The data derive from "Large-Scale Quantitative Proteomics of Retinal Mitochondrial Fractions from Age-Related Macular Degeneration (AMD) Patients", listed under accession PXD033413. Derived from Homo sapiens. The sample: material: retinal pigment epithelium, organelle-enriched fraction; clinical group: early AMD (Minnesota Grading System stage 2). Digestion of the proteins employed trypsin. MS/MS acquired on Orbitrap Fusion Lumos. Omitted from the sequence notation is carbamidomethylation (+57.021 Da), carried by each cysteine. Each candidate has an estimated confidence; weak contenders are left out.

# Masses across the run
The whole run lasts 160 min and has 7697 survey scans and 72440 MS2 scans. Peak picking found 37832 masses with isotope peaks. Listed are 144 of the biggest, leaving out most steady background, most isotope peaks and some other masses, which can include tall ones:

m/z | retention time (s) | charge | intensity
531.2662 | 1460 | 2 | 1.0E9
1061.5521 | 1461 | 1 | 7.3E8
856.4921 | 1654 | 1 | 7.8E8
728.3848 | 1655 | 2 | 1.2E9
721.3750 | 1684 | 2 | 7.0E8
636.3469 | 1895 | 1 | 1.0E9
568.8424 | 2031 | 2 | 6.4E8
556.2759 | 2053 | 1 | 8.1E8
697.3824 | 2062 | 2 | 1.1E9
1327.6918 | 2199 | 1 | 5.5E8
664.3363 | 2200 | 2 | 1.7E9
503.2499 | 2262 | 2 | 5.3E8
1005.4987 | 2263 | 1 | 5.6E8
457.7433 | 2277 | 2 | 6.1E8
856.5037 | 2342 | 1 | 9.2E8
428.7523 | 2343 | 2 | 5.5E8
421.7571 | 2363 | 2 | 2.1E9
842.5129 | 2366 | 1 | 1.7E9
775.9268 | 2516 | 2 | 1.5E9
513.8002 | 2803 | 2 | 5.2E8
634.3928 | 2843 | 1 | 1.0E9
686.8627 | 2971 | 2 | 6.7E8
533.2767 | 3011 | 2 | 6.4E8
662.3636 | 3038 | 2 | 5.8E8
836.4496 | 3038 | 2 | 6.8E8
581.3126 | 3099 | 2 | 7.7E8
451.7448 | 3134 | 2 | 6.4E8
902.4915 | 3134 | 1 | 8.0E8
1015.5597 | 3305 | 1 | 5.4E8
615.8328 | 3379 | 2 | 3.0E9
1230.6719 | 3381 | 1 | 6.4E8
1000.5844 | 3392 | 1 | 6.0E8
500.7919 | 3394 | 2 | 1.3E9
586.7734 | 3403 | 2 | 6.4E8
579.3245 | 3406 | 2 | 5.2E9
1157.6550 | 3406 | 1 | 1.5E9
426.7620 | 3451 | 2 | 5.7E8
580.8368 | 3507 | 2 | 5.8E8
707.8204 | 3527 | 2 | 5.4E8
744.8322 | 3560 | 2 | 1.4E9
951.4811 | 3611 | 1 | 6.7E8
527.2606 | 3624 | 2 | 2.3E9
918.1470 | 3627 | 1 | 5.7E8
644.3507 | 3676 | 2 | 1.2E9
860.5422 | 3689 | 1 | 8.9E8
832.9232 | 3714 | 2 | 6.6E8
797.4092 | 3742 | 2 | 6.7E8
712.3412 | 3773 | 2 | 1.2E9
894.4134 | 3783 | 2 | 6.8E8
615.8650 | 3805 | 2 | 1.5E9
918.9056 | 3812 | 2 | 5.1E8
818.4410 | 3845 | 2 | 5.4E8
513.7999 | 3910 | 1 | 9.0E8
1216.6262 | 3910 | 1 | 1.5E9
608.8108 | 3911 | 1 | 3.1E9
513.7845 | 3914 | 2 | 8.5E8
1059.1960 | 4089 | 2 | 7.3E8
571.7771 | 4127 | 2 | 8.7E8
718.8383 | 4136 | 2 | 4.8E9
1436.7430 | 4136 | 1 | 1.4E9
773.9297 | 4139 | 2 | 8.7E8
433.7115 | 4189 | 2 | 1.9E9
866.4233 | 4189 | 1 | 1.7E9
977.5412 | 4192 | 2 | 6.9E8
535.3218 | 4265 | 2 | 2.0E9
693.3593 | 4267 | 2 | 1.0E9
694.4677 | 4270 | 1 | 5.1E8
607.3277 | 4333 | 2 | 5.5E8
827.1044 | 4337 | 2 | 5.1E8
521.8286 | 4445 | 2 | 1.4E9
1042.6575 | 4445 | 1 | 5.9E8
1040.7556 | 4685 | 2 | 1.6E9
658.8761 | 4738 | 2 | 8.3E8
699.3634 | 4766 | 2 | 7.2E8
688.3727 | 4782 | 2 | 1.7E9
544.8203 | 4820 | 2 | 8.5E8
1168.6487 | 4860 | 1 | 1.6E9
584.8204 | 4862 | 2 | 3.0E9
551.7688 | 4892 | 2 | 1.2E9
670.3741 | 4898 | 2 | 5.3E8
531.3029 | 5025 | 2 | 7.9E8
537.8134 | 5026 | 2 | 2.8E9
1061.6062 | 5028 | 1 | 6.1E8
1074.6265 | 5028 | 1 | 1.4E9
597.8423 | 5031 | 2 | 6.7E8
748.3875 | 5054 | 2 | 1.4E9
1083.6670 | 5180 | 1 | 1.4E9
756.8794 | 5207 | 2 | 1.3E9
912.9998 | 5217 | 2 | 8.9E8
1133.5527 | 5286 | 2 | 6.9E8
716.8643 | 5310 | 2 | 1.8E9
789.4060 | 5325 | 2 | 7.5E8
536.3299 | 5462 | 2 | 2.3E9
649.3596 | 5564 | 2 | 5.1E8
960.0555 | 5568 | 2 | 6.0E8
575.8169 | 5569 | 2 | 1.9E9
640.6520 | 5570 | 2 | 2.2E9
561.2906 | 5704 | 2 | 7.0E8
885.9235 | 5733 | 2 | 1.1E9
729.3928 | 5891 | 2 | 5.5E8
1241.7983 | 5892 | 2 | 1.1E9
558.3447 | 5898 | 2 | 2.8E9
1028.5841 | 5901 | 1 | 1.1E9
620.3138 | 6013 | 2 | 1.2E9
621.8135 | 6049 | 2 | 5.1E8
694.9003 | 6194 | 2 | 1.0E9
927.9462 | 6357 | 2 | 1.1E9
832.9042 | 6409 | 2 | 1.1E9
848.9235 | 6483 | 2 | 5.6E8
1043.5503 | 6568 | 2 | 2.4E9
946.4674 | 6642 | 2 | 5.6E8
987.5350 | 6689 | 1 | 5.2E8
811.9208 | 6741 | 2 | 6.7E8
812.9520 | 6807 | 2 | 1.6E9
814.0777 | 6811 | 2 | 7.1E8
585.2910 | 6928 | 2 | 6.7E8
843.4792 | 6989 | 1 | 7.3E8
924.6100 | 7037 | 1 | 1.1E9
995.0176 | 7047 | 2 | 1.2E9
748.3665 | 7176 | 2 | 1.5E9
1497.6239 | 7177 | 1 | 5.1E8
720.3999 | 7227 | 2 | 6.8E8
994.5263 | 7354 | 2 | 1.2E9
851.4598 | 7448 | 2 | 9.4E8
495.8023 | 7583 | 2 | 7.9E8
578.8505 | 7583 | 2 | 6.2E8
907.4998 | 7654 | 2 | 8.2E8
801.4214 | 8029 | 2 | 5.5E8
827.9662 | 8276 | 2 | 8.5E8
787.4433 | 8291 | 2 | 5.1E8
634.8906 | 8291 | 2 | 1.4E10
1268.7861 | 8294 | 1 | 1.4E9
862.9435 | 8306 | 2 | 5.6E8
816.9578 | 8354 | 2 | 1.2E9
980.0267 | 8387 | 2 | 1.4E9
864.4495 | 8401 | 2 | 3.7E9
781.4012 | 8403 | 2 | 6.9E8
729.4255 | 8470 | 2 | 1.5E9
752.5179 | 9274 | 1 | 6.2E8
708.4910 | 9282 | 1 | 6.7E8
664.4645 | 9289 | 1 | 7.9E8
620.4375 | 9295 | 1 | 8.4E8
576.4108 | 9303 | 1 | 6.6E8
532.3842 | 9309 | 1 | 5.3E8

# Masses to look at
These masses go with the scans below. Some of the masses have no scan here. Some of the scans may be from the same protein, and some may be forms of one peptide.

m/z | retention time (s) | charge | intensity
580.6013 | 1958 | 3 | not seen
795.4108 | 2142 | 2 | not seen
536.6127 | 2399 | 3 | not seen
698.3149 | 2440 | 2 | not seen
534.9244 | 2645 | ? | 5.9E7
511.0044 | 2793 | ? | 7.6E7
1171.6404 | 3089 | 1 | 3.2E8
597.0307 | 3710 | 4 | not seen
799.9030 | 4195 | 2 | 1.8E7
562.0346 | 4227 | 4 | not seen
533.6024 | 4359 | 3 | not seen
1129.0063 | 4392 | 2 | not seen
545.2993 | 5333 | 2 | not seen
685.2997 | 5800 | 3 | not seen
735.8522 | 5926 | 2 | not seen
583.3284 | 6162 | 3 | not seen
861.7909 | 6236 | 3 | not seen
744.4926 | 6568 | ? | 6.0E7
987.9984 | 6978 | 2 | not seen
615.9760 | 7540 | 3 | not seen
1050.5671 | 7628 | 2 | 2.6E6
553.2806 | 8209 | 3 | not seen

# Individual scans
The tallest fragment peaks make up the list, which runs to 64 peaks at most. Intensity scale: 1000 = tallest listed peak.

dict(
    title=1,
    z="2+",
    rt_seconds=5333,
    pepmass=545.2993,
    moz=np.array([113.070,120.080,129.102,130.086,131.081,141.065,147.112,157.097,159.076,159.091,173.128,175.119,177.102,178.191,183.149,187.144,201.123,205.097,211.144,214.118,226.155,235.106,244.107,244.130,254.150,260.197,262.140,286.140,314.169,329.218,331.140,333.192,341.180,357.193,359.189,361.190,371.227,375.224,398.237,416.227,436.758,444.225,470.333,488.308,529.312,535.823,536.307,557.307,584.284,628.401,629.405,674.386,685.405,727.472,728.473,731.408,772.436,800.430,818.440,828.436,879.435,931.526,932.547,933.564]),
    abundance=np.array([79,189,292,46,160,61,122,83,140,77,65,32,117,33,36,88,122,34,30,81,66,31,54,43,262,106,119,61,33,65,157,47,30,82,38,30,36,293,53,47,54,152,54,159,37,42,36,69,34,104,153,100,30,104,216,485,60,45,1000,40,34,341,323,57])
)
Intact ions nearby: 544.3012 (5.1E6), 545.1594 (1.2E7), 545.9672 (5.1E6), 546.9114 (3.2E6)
Best candidate: GTLSGWILS[Formyl]K (0.90)
From: Calnexin (CANX, P27824)
Peak assignments:
m/z 818.440: y7
m/z 731.408: y6
m/z 931.526: y8
m/z 375.224: y3
m/z 129.102: y1-18
m/z 254.150: b3-18
m/z 131.081: a2
m/z 488.308: y4
m/z 331.140: SGW internal
m/z 444.225: LSGW internal
m/z 159.076: b2
m/z 201.123: LS internal
m/z 147.112: y1
m/z 262.140: y2
m/z 674.386: y5
m/z 357.193: GWI internal
m/z 159.091: W immonium
m/z 173.128: LS-28 internal
m/z 141.065: b2-18
m/z 244.107: GW internal
m/z 130.086: y1-17
m/z 800.430: y7-18
m/z 244.130: y2-18
m/z 359.189: b4
m/z 584.284: b6-18
m/z 341.180: b4-18

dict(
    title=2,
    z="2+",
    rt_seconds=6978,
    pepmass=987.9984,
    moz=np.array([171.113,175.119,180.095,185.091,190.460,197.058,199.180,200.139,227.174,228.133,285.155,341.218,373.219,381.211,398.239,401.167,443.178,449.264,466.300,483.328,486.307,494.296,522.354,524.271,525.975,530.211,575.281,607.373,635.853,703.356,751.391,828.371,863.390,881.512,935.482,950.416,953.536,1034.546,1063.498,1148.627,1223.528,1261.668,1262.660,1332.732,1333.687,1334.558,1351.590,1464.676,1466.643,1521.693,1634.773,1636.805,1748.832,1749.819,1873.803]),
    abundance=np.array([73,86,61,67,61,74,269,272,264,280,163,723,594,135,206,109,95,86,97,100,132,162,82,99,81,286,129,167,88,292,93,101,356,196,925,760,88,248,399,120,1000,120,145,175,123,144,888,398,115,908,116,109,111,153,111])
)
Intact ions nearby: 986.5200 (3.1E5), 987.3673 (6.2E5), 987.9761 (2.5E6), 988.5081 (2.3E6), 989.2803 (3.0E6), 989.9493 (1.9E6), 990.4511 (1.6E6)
Best candidate: LLNLGLQCLSCGCLPTR (0.99)
From: Retinol dehydrogenase 8 (RDH8, Q9NYR8)
Peak assignments:
m/z 1223.528: y10
m/z 1521.693: y13
m/z 1351.590: y11
m/z 950.416: y8
m/z 341.218: b3
m/z 373.219: y3
m/z 1063.498: y9
m/z 1464.676: y12
m/z 863.390: y7
m/z 703.356: y6
m/z 228.133: LN internal
m/z 200.139: LN-28 internal
m/z 199.180: a2
m/z 227.174: b2
m/z 398.239: LNLG internal
m/z 607.373: b6-17
m/z 285.155: NLG internal
m/z 494.296: b5-17
m/z 1334.558: y11-17
m/z 486.307: y4
m/z 1634.773: y14
m/z 1748.832: y15
m/z 175.119: y1
m/z 171.113: LG internal

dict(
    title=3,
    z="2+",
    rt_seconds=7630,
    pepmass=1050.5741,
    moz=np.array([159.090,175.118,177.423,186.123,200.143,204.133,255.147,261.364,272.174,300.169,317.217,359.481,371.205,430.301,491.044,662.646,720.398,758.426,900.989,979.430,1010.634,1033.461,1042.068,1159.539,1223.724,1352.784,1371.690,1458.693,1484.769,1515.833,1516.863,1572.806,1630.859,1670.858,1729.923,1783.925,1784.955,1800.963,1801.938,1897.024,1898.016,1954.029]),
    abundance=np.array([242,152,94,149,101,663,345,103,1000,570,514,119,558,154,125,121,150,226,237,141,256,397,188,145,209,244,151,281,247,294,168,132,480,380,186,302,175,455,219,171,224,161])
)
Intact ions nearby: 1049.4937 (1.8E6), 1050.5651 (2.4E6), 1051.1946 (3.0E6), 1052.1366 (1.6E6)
Best candidate: WLAVDYENVRPDIVLLGK (0.99)
From: Ornithine aminotransferase, mitochondrial (OAT, P04181)
Peak assignments:
m/z 272.174: a2
m/z 204.133: y2
m/z 300.169: b2
m/z 371.205: b3
m/z 317.217: y3
m/z 1630.859: y14
m/z 1800.963: y16
m/z 1670.858: b14
m/z 1783.925: b15
m/z 1515.833: y13
m/z 1458.693: b12
m/z 1010.634: y9
m/z 1352.784: y12
m/z 159.090: W immonium
m/z 900.989: y16^2+
m/z 758.426: y13^2+
m/z 1898.016: b16 iso1
m/z 1223.724: y11
m/z 1042.068: parent-17^2+
m/z 1729.923: y15
m/z 1897.024: b16
m/z 1954.029: b17
m/z 430.301: y4
m/z 186.123: y2-18

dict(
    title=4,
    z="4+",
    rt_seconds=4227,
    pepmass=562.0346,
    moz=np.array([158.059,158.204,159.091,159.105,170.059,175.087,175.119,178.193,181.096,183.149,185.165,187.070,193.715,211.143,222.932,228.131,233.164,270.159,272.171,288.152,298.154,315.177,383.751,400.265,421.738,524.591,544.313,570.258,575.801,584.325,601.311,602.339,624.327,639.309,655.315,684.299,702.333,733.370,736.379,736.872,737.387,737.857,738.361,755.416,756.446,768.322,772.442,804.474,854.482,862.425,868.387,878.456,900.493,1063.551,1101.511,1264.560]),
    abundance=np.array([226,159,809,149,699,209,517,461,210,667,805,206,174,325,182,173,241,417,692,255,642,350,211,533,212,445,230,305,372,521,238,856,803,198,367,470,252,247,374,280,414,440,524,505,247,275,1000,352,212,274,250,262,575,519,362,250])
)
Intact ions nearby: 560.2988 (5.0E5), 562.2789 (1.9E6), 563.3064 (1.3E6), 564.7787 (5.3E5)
Best candidate: WKPPM[Oxidation]IDNPSYQGIW[Oxidation]KPR (0.80)
From: Calnexin (CANX, P27824), if the peptide is right
Peak assignments:
m/z 772.442: y6
m/z 602.339: y4
m/z 159.091: W immonium
m/z 624.327: y10^2+
m/z 272.171: y2
m/z 298.154: b2-17
m/z 900.493: y7
m/z 400.265: y3
m/z 584.325: y4-18
m/z 175.119: y1
m/z 755.416: y6-17
m/z 684.299: PPM[Oxidation]IDN internal
m/z 575.801: y9^2+
m/z 315.177: b2
m/z 570.258: PPM[Oxidation]ID internal

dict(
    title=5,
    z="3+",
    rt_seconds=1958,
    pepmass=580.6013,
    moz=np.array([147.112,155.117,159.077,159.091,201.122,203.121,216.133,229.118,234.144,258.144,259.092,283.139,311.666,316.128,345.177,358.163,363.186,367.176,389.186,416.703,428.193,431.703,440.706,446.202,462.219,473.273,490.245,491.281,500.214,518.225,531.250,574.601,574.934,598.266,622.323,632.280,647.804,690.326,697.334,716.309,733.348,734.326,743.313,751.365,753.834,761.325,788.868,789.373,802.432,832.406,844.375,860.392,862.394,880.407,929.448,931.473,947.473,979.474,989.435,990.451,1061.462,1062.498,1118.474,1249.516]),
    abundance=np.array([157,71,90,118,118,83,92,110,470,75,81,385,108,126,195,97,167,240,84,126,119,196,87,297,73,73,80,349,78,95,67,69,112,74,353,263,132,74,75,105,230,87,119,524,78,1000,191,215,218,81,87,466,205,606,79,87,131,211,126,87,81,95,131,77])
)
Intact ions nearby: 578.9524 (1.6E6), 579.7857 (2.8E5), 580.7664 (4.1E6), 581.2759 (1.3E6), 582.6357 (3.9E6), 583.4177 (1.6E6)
Best candidate: YD[Dehydrated]GKWEVEEMKESK (0.85)
From: Calnexin (CANX, P27824)
Peak assignments:
m/z 761.325: b6
m/z 880.407: y7
m/z 751.365: y6
m/z 234.144: y2
m/z 860.392: b7
m/z 283.139: D[Dehydrated]GK internal
m/z 622.323: y5
m/z 491.281: y4
m/z 446.202: b4
m/z 632.280: b5
m/z 367.176: y6-18^2+
m/z 733.348: y6-18
m/z 789.373: y13^2+ iso1
m/z 979.474: y8
m/z 862.394: y7-18
m/z 431.703: y7-18^2+
m/z 345.177: y3-18
m/z 788.868: y13^2+
m/z 363.186: y3
m/z 147.112: y1
m/z 647.804: y10^2+
m/z 1118.474: b9
m/z 989.435: b8
m/z 316.128: WE internal
m/z 428.193: b4-18
m/z 743.313: b6-18
m/z 201.122: EV-28 internal
m/z 159.091: W immonium
m/z 574.934: parent-18^3+ iso1
m/z 229.118: EV internal
m/z 311.666: y5^2+
m/z 358.163: EVE internal
m/z 518.225: EEMK internal
m/z 216.133: y2-18
m/z 440.706: y7^2+
m/z 389.186: EMK internal
m/z 259.092: EE internal
m/z 490.245: y8^2+
m/z 753.834: b12^2+
m/z 1249.516: b10
m/z 258.144: KE internal
m/z 473.273: y4-18
m/z 574.601: parent-18^3+

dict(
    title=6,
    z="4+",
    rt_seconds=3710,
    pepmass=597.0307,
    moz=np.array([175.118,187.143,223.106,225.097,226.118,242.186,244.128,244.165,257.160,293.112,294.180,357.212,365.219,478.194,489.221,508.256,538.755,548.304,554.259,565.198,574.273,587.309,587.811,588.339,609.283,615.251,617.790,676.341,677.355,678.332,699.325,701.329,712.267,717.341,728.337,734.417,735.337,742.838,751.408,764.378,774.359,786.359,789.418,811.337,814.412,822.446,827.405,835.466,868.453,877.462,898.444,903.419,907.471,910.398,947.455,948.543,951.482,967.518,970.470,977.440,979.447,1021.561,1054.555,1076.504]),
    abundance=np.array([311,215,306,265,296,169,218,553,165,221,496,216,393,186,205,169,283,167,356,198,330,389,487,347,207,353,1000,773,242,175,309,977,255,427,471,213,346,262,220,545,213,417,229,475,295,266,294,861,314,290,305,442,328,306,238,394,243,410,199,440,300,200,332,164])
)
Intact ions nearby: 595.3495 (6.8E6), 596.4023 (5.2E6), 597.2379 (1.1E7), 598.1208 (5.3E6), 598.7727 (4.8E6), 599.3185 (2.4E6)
Best candidate: KYFDFLSSYSAVNQGHCHPK (0.99)
From: Ornithine aminotransferase, mitochondrial (OAT, P04181)
Peak assignments:
m/z 617.790: y11^2+
m/z 701.329: b5
m/z 244.165: y2
m/z 977.440: y8
m/z 786.359: y14^2+
m/z 554.259: b4
m/z 735.337: y6
m/z 574.273: y10^2+
m/z 699.325: y12^2+
m/z 814.412: b6
m/z 538.755: y9^2+
m/z 742.838: y13^2+
m/z 609.283: y11-17^2+
m/z 489.221: y8^2+
m/z 970.470: b8-18
m/z 1076.504: y9

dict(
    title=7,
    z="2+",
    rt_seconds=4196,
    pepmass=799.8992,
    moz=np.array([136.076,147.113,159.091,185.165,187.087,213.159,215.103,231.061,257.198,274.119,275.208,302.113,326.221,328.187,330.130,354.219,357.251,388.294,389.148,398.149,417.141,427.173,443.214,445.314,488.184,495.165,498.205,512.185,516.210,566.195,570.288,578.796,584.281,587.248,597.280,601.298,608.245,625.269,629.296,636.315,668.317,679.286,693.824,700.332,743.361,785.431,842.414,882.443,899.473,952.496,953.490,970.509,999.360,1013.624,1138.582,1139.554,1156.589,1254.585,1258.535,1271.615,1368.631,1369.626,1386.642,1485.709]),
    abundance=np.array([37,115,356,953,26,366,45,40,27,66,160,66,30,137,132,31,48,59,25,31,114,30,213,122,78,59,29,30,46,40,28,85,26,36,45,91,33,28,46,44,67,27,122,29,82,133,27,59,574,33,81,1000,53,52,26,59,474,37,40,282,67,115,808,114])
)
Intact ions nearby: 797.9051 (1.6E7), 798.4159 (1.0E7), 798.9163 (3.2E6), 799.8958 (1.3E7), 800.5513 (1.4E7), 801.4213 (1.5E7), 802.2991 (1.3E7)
Best candidate: IVDDWAND[Dehydrated]GWGLKK (0.85)
From: Calnexin (CANX, P27824)
Peak assignments:
m/z 970.509: y9
m/z 185.165: a2
m/z 1386.642: y12
m/z 899.473: y8
m/z 1156.589: y10
m/z 213.159: b2
m/z 159.091: W immonium
m/z 1271.615: y11
m/z 443.214: b4
m/z 275.208: y2
m/z 328.187: b3
m/z 785.431: y7
m/z 330.130: VDD internal
m/z 445.314: y4
m/z 693.824: y12^2+
m/z 147.113: y1
m/z 1369.626: y12-17
m/z 417.141: DDW internal
m/z 1485.709: y13
m/z 601.298: a5
m/z 578.796: y10^2+
m/z 743.361: y13^2+
m/z 953.490: y9-17
m/z 1368.631: y12-18
m/z 274.119: DW-28 internal
m/z 302.113: DW internal
m/z 1139.554: y10-17
m/z 882.443: y8-17
m/z 388.294: y3
m/z 516.210: VDDW internal
m/z 629.296: b5
m/z 215.103: VD internal
m/z 636.315: y11^2+
m/z 231.061: DD internal
m/z 1254.585: y11-17
m/z 952.496: y9-18
m/z 398.149: D[Dehydrated]GWG internal
m/z 700.332: b6
m/z 570.288: y10-17^2+
m/z 257.198: y2-18
m/z 1138.582: y10-18

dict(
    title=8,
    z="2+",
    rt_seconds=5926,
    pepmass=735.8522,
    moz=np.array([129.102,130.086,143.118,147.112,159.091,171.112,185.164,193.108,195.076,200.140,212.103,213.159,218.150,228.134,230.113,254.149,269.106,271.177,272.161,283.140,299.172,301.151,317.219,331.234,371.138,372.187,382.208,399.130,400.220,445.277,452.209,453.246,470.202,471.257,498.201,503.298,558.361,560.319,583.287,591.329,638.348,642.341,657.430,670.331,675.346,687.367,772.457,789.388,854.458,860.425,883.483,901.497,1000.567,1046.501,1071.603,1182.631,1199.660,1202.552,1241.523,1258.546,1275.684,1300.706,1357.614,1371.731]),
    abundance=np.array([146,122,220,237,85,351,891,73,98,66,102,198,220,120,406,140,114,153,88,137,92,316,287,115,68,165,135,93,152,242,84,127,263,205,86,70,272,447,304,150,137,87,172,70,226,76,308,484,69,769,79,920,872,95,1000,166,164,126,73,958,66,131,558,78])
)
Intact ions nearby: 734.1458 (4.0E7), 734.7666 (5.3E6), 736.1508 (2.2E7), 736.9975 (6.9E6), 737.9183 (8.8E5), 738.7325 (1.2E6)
Best candidate: IVDD[Dehydrated]WANDGWGLK (0.45); IVD[Dehydrated]DWANDGWGLK (0.45)
The peaks do not settle the modification site.
From: Calnexin (CANX, P27824)
Peak assignments for the first candidate:
m/z 1258.546: y11
m/z 185.164: a2
m/z 860.425: y8
m/z 1357.614: y12
m/z 789.388: y7
m/z 560.319: y5
m/z 317.219: y3
m/z 147.112: y1
m/z 675.346: y6
m/z 213.159: b2
m/z 129.102: y1-18
m/z 130.086: y1-17
m/z 1046.501: y9
m/z 399.130: DD[Dehydrated]W internal
m/z 498.201: VDD[Dehydrated]W internal
m/z 159.091: W immonium
m/z 1241.523: y11-17
m/z 503.298: y4

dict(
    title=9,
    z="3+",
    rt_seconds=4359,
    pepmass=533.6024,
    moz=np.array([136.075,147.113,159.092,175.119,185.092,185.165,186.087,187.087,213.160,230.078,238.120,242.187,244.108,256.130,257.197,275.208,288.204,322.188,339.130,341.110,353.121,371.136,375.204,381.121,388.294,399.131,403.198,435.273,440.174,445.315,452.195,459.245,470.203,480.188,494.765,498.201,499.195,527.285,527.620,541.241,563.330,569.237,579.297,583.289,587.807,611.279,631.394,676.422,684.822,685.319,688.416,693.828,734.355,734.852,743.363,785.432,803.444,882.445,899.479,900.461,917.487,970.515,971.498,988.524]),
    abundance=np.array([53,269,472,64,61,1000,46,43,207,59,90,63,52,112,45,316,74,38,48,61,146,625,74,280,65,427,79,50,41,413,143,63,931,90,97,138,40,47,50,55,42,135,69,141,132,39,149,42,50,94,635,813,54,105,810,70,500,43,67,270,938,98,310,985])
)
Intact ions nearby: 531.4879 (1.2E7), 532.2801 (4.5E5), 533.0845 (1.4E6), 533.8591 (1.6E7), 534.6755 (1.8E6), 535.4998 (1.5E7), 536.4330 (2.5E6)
Best candidate: IVD[Dehydrated]DWANDGWGLKK (0.45); IVDD[Dehydrated]WANDGWGLKK (0.45)
The peaks do not settle the modification site.
From: Calnexin (CANX, P27824)
Peak assignments for the first candidate:
m/z 185.165: a2
m/z 988.524: y9
m/z 917.487: y8
m/z 693.828: y12^2+
m/z 743.363: y13^2+
m/z 688.416: y6
m/z 803.444: y7
m/z 159.092: W immonium
m/z 399.131: D[Dehydrated]DW internal
m/z 445.315: y4
m/z 275.208: y2
m/z 971.498: y9-17
m/z 900.461: y8-17
m/z 147.113: y1
m/z 213.160: b2
m/z 631.394: y5
m/z 583.289: a5
m/z 498.201: VD[Dehydrated]DW internal
m/z 587.807: y10^2+
m/z 734.852: y13-17^2+
m/z 970.515: y9-18
m/z 494.765: y9^2+
m/z 685.319: y12-17^2+
m/z 785.432: y7-18
m/z 579.297: y10-17^2+
m/z 899.479: y8-18
m/z 388.294: y3
m/z 459.245: y8^2+
m/z 242.187: LK internal
m/z 230.078: ND internal
m/z 734.355: y13-18^2+
m/z 244.108: GW internal
m/z 684.822: y12-18^2+
m/z 186.087: AN internal
m/z 257.197: y2-18
m/z 611.279: b5

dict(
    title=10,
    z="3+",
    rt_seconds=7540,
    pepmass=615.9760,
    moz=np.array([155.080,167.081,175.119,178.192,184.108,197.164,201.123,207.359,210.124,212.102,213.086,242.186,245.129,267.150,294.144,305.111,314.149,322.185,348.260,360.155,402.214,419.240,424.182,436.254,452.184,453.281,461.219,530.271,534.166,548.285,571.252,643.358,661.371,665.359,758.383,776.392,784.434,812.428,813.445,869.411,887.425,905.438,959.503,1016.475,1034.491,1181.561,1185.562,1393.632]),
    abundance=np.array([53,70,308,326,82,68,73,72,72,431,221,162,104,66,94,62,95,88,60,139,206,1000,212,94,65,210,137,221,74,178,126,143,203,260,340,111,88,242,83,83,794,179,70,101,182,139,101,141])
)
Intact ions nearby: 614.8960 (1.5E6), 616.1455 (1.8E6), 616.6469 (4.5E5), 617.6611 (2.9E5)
Best candidate: unknown

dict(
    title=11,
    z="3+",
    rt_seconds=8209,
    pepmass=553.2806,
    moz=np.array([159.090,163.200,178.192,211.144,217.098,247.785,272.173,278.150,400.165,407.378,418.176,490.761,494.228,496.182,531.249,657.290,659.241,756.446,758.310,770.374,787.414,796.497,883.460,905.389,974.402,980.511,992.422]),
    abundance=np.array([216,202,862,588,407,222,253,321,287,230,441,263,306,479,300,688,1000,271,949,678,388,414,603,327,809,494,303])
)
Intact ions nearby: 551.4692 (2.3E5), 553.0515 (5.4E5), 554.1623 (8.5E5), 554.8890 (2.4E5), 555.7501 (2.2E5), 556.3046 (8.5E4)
Best candidate: ACSVIFPLIYSEMK (0.99)
From: Squalene monooxygenase (SQLE, Q14534)
Peak assignments:
m/z 657.290: y5
m/z 770.374: y6
m/z 883.460: y7
m/z 980.511: y8
m/z 418.176: b4
m/z 278.150: y2
m/z 494.228: y4
m/z 400.165: b4-18
m/z 490.761: y8^2+

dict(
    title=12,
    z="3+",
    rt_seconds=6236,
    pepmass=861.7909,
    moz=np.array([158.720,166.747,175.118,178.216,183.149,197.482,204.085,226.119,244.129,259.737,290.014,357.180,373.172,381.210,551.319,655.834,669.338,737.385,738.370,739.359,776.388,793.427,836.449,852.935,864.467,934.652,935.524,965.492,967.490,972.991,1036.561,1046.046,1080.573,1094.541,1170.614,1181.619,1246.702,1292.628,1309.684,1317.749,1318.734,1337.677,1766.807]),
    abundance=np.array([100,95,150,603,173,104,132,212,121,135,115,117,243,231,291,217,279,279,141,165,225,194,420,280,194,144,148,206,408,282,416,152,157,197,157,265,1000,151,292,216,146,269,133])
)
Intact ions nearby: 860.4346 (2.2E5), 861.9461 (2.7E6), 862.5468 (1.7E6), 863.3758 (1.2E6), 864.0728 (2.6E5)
Best candidate: DKETGDIKELHAPLTVVADGLFSK (0.90)
From: Squalene monooxygenase (SQLE, Q14534)
Peak assignments:
m/z 1246.702: y12
m/z 836.449: y8
m/z 1036.561: y10
m/z 551.319: y5
m/z 669.338: b12^2+
m/z 737.385: y7
m/z 1337.677: b12
m/z 373.172: b3
m/z 381.210: y3
m/z 1317.749: y13
m/z 226.119: b2-18
m/z 1170.614: y22^2+
m/z 935.524: y9
m/z 244.129: b2

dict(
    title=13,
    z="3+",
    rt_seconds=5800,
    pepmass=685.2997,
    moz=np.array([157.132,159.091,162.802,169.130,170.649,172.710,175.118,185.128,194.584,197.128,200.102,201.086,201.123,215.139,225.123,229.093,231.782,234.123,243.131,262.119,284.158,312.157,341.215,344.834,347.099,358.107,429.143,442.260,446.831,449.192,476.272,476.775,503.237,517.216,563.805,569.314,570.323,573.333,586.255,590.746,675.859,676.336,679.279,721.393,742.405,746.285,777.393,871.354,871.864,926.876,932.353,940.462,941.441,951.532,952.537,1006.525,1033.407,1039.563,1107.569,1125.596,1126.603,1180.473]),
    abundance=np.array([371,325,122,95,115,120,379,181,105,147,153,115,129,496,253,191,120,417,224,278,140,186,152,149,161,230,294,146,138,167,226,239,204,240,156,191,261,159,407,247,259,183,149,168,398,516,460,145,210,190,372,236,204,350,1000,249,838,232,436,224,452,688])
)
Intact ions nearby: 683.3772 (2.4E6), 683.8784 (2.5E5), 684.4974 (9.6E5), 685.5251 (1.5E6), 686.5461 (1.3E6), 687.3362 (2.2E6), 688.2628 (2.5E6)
Best candidate: LAQFNNWFTWCHNCR (0.99)
From: GATOR2 complex protein MIOS (MIOS, Q9NXC5)
Peak assignments:
m/z 1033.407: y7
m/z 1180.473: y8
m/z 746.285: y5
m/z 586.255: y4
m/z 175.118: y1
m/z 932.353: y6
m/z 157.132: a2
m/z 159.091: W immonium
m/z 590.746: y8^2+
m/z 517.216: y7^2+
m/z 926.876: y13-17^2+
m/z 185.128: b2
m/z 449.192: y3
m/z 871.354: y12^2+

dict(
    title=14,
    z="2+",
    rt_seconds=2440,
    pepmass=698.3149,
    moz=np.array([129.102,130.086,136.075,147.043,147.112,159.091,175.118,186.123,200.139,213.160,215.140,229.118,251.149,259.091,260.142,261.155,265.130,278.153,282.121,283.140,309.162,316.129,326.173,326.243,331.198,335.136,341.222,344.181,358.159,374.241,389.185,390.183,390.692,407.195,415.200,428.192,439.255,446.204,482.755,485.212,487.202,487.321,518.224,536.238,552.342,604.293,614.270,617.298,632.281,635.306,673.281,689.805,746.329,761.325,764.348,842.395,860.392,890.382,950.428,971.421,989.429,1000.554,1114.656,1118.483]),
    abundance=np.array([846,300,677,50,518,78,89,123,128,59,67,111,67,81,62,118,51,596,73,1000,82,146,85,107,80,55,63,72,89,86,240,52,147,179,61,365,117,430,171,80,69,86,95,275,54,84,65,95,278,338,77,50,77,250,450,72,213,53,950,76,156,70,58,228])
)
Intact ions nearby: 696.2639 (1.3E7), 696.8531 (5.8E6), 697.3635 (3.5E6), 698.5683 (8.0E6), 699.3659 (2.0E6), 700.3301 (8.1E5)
Compared with scan 5, this peptide measures about 344.17 Da lighter. Recurring here: that scan's b4, b5, b6, b7, b8, b9 and y1. Moved by the same mass: scan 5's y5 to 278.153 (y2 here), y6 to 407.195 (y3 here), y7 to 536.238 (y4 here), y8 to 635.306 (y5 here).
Best candidate: YD[Dehydrated]GKWEVEEMK (0.85)
From: Calnexin (CANX, P27824)
Peak assignments:
m/z 283.140: D[Dehydrated]GK internal
m/z 950.428: y7
m/z 129.102: y1-18
m/z 136.075: Y immonium
m/z 278.153: y2
m/z 147.112: y1
m/z 764.348: y6
m/z 446.204: b4
m/z 428.192: b4-18
m/z 635.306: y5
m/z 130.086: y1-17
m/z 632.281: b5
m/z 536.238: y4
m/z 761.325: b6
m/z 389.185: y3-18
m/z 1118.483: b9
m/z 860.392: b7
m/z 407.195: y3
m/z 989.429: b8
m/z 316.129: WE internal
m/z 186.123: GK internal
m/z 229.118: EV internal
m/z 617.298: y5-18
m/z 518.224: y4-18
m/z 358.159: EVE internal
m/z 259.091: EE internal
m/z 159.091: W immonium
m/z 971.421: b8-18
m/z 487.202: EVEE internal
m/z 614.270: b5-18
m/z 260.142: y2-18
m/z 415.200: WEV internal
m/z 689.805: parent-17^2+

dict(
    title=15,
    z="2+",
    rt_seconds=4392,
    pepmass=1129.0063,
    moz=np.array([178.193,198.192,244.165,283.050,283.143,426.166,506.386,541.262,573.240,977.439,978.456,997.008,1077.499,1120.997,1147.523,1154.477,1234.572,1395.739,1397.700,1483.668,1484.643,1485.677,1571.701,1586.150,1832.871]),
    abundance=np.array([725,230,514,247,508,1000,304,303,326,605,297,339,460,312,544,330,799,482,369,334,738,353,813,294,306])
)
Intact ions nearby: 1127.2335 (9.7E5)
Relative to scan 6, the neutral mass is about 128.10 Da lighter. Shared peaks include scan 6's y2 and y8. Moved by the same mass: that scan's b4 to 426.166 (b3 here), b5 to 573.240 (b4 here).
Best candidate: YFDFLSSYSAVNQGHCHPK (0.99)
From: Ornithine aminotransferase, mitochondrial (OAT, P04181)
Peak assignments:
m/z 426.166: b3
m/z 1571.701: y14
m/z 1234.572: y11
m/z 1484.643: y13
m/z 977.439: y8
m/z 1147.523: y10
m/z 244.165: y2
m/z 283.143: a2
m/z 573.240: b4
m/z 541.262: y4

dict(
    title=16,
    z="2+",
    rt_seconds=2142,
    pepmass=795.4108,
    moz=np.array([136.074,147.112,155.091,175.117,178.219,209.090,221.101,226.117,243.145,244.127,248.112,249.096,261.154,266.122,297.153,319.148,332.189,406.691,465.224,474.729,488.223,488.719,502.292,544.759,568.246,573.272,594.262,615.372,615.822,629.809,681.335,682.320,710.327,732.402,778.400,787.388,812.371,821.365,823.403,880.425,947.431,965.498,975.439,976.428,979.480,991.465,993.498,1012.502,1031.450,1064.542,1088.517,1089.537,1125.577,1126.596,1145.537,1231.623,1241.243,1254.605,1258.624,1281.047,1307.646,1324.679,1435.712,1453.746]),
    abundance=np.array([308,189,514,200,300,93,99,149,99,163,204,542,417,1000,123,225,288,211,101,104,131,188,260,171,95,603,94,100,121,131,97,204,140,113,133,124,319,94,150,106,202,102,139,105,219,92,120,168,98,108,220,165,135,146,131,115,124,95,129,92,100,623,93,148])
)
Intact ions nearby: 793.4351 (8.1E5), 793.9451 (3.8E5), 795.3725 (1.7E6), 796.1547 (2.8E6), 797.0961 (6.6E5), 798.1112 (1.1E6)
Best candidate: HQAQID[Dehydrated]HYLGLANK (0.85)
From: Reticulon-4 (RTN4, Q9NQC3)
Peak assignments:
m/z 266.122: b2
m/z 1324.679: y12
m/z 573.272: b10^2+
m/z 249.096: b2-17
m/z 261.154: y2
m/z 812.371: b7
m/z 136.074: Y immonium
m/z 332.189: y3
m/z 502.292: y5
m/z 319.148: b3-18
m/z 1088.517: b9
m/z 406.691: b7^2+
m/z 248.112: b2-18
m/z 147.112: y1
m/z 544.759: b9^2+
m/z 1012.502: y9
m/z 244.127: y2-17
m/z 975.439: b8
m/z 1125.577: y10
m/z 488.223: b8^2+
m/z 629.809: b11^2+
m/z 1145.537: b10
m/z 1258.624: b11
m/z 465.224: b4
m/z 615.372: y6
m/z 1307.646: y12-17
m/z 243.145: y2-18
m/z 1435.712: y13-17

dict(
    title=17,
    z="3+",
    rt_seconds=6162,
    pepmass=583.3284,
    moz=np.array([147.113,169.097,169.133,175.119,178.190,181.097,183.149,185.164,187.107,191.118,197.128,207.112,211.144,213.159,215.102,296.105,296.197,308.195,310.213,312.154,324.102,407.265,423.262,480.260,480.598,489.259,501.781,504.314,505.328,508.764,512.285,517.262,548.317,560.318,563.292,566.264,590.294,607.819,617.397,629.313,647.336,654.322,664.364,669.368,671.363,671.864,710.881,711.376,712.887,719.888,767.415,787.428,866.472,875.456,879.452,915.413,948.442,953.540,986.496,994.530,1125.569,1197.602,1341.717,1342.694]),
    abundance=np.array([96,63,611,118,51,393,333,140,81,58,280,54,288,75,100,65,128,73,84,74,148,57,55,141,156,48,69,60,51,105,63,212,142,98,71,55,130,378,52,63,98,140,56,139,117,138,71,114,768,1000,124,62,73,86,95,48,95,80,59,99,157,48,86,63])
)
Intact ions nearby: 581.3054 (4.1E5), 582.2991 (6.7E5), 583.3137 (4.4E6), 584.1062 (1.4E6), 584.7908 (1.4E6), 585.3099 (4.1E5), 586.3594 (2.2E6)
Best candidate: LPVPPLQQSLDHYLK (0.99)
From: Carnitine O-acetyltransferase (CRAT, P43155)
Peak assignments:
m/z 719.888: y12^2+
m/z 183.149: a2
m/z 211.144: b2
m/z 480.598: y12^3+ iso1
m/z 480.260: y12^3+
m/z 671.864: y11^2+ iso1
m/z 671.363: y11^2+
m/z 711.376: y12-17^2+
m/z 560.318: y4
m/z 147.113: y1
m/z 875.456: y7
m/z 1341.717: y11
m/z 310.213: b3
m/z 308.195: PPL internal
m/z 710.881: y12-18^2+
m/z 504.314: b5
m/z 986.496: y8-17
m/z 407.265: b4
m/z 423.262: y3
m/z 617.397: b6
Probably co-isolated: VDPVVIMQVIHPDGTK [z=3] - b2 215.102, b3 312.154, y5 517.262, y6 654.322, y8 866.472, y9 994.530, y10 1125.569

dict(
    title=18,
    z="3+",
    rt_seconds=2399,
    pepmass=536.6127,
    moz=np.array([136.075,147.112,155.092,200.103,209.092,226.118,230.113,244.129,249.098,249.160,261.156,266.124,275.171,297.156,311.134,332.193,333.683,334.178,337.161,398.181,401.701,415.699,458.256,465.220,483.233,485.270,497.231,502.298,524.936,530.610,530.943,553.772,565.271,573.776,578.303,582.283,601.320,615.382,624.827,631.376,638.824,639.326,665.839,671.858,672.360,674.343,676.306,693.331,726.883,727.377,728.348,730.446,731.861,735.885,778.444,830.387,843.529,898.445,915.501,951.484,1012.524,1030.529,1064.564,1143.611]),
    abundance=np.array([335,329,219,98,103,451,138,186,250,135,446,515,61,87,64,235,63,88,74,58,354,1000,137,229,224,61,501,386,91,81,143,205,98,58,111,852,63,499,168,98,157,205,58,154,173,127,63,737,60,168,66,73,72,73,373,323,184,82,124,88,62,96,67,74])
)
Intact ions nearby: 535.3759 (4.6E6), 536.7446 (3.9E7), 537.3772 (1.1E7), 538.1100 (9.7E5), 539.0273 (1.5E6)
Against scan 16, this peptide measures about 18.01 Da heavier. Shared peaks include scan 16's b2, b4, y1, y2, y3, y5 and y6. Moved by the same mass, divided by the ion's charge: that scan's b7 to 830.387, b7^2+ to 415.699, b8^2+ to 497.231, b9^2+ to 553.772, b10^2+ to 582.283.
Best candidate: HQAQIDHYLGLANK (0.99)
From: Reticulon-4 (RTN4, Q9NQC3)
Peak assignments:
m/z 415.699: b7^2+
m/z 582.283: b10^2+
m/z 693.331: b6
m/z 266.124: b2
m/z 497.231: b8^2+
m/z 615.382: y6
m/z 261.156: y2
m/z 502.298: y5
m/z 778.444: y7
m/z 136.075: Y immonium
m/z 147.112: y1
m/z 830.387: b7
m/z 249.098: b2-17
m/z 332.193: y3
m/z 465.220: b4
m/z 639.326: b11^2+ iso1
m/z 553.772: b9^2+
m/z 244.129: y2-17
m/z 672.360: y12^2+ iso1
m/z 727.377: y13-17^2+
m/z 638.824: b11^2+
m/z 671.858: y12^2+
m/z 530.943: parent-17^3+
m/z 458.256: y8^2+
m/z 674.343: b12^2+
m/z 915.501: y8
m/z 578.303: b5
m/z 200.103: QA internal
m/z 1030.529: y9
m/z 334.178: YLG internal
m/z 530.610: parent-18^3+
m/z 337.161: b3
m/z 1143.611: y10
m/z 735.885: y13^2+
m/z 676.306: b6-17
m/z 1012.524: y9-18
m/z 485.270: y5-17
m/z 726.883: y13-18^2+

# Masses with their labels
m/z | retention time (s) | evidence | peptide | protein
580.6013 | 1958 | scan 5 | YD[Dehydrated]GKWEVEEMKESK | CANX
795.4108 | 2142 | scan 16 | HQAQID[Dehydrated]HYLGLANK | RTN4
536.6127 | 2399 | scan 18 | HQAQIDHYLGLANK | RTN4
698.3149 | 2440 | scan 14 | YD[Dehydrated]GKWEVEEMK | CANX
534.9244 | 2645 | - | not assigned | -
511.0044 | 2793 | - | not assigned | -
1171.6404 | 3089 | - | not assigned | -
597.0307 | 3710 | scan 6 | KYFDFLSSYSAVNQGHCHPK | OAT
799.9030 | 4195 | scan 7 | IVDDWAND[Dehydrated]GWGLKK | CANX
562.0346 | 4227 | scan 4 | WKPPM[Oxidation]IDNPSYQGIW[Oxidation]KPR (uncertain) | CANX, if the peptide is right
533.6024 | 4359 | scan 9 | IVD[Dehydrated]DWANDGWGLKK (site uncertain) | CANX
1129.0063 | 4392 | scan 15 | YFDFLSSYSAVNQGHCHPK | OAT
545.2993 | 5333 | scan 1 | GTLSGWILS[Formyl]K | CANX
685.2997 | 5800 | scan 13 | LAQFNNWFTWCHNCR | MIOS
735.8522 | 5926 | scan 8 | IVDD[Dehydrated]WANDGWGLK (site uncertain) | CANX
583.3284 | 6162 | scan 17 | LPVPPLQQSLDHYLK | CRAT
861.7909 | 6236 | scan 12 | DKETGDIKELHAPLTVVADGLFSK | SQLE
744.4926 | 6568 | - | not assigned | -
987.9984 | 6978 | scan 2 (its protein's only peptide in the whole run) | LLNLGLQCLSCGCLPTR | RDH8 (rests on one peptide)
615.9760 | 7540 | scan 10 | not assigned | -
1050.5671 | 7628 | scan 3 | WLAVDYENVRPDIVLLGK | OAT
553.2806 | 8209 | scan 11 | ACSVIFPLIYSEMK | SQLE

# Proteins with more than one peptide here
- Scans 1, 5, 7, 8, 9 and 14: 5 peptides of Calnexin (CANX, P27824). These scans cover residues 78-87, 100-113 and 446-459 of its 592 residues. Scan 4 may belong here too.
- Scans 3, 6 and 15: 3 peptides of Ornithine aminotransferase, mitochondrial (OAT, P04181). These scans cover residues 77-96 and 275-292 of its 439 residues.
- Scans 11 and 12: 2 peptides of Squalene monooxygenase (SQLE, Q14534). These scans cover residues 267-290 and 557-570 of its 574 residues.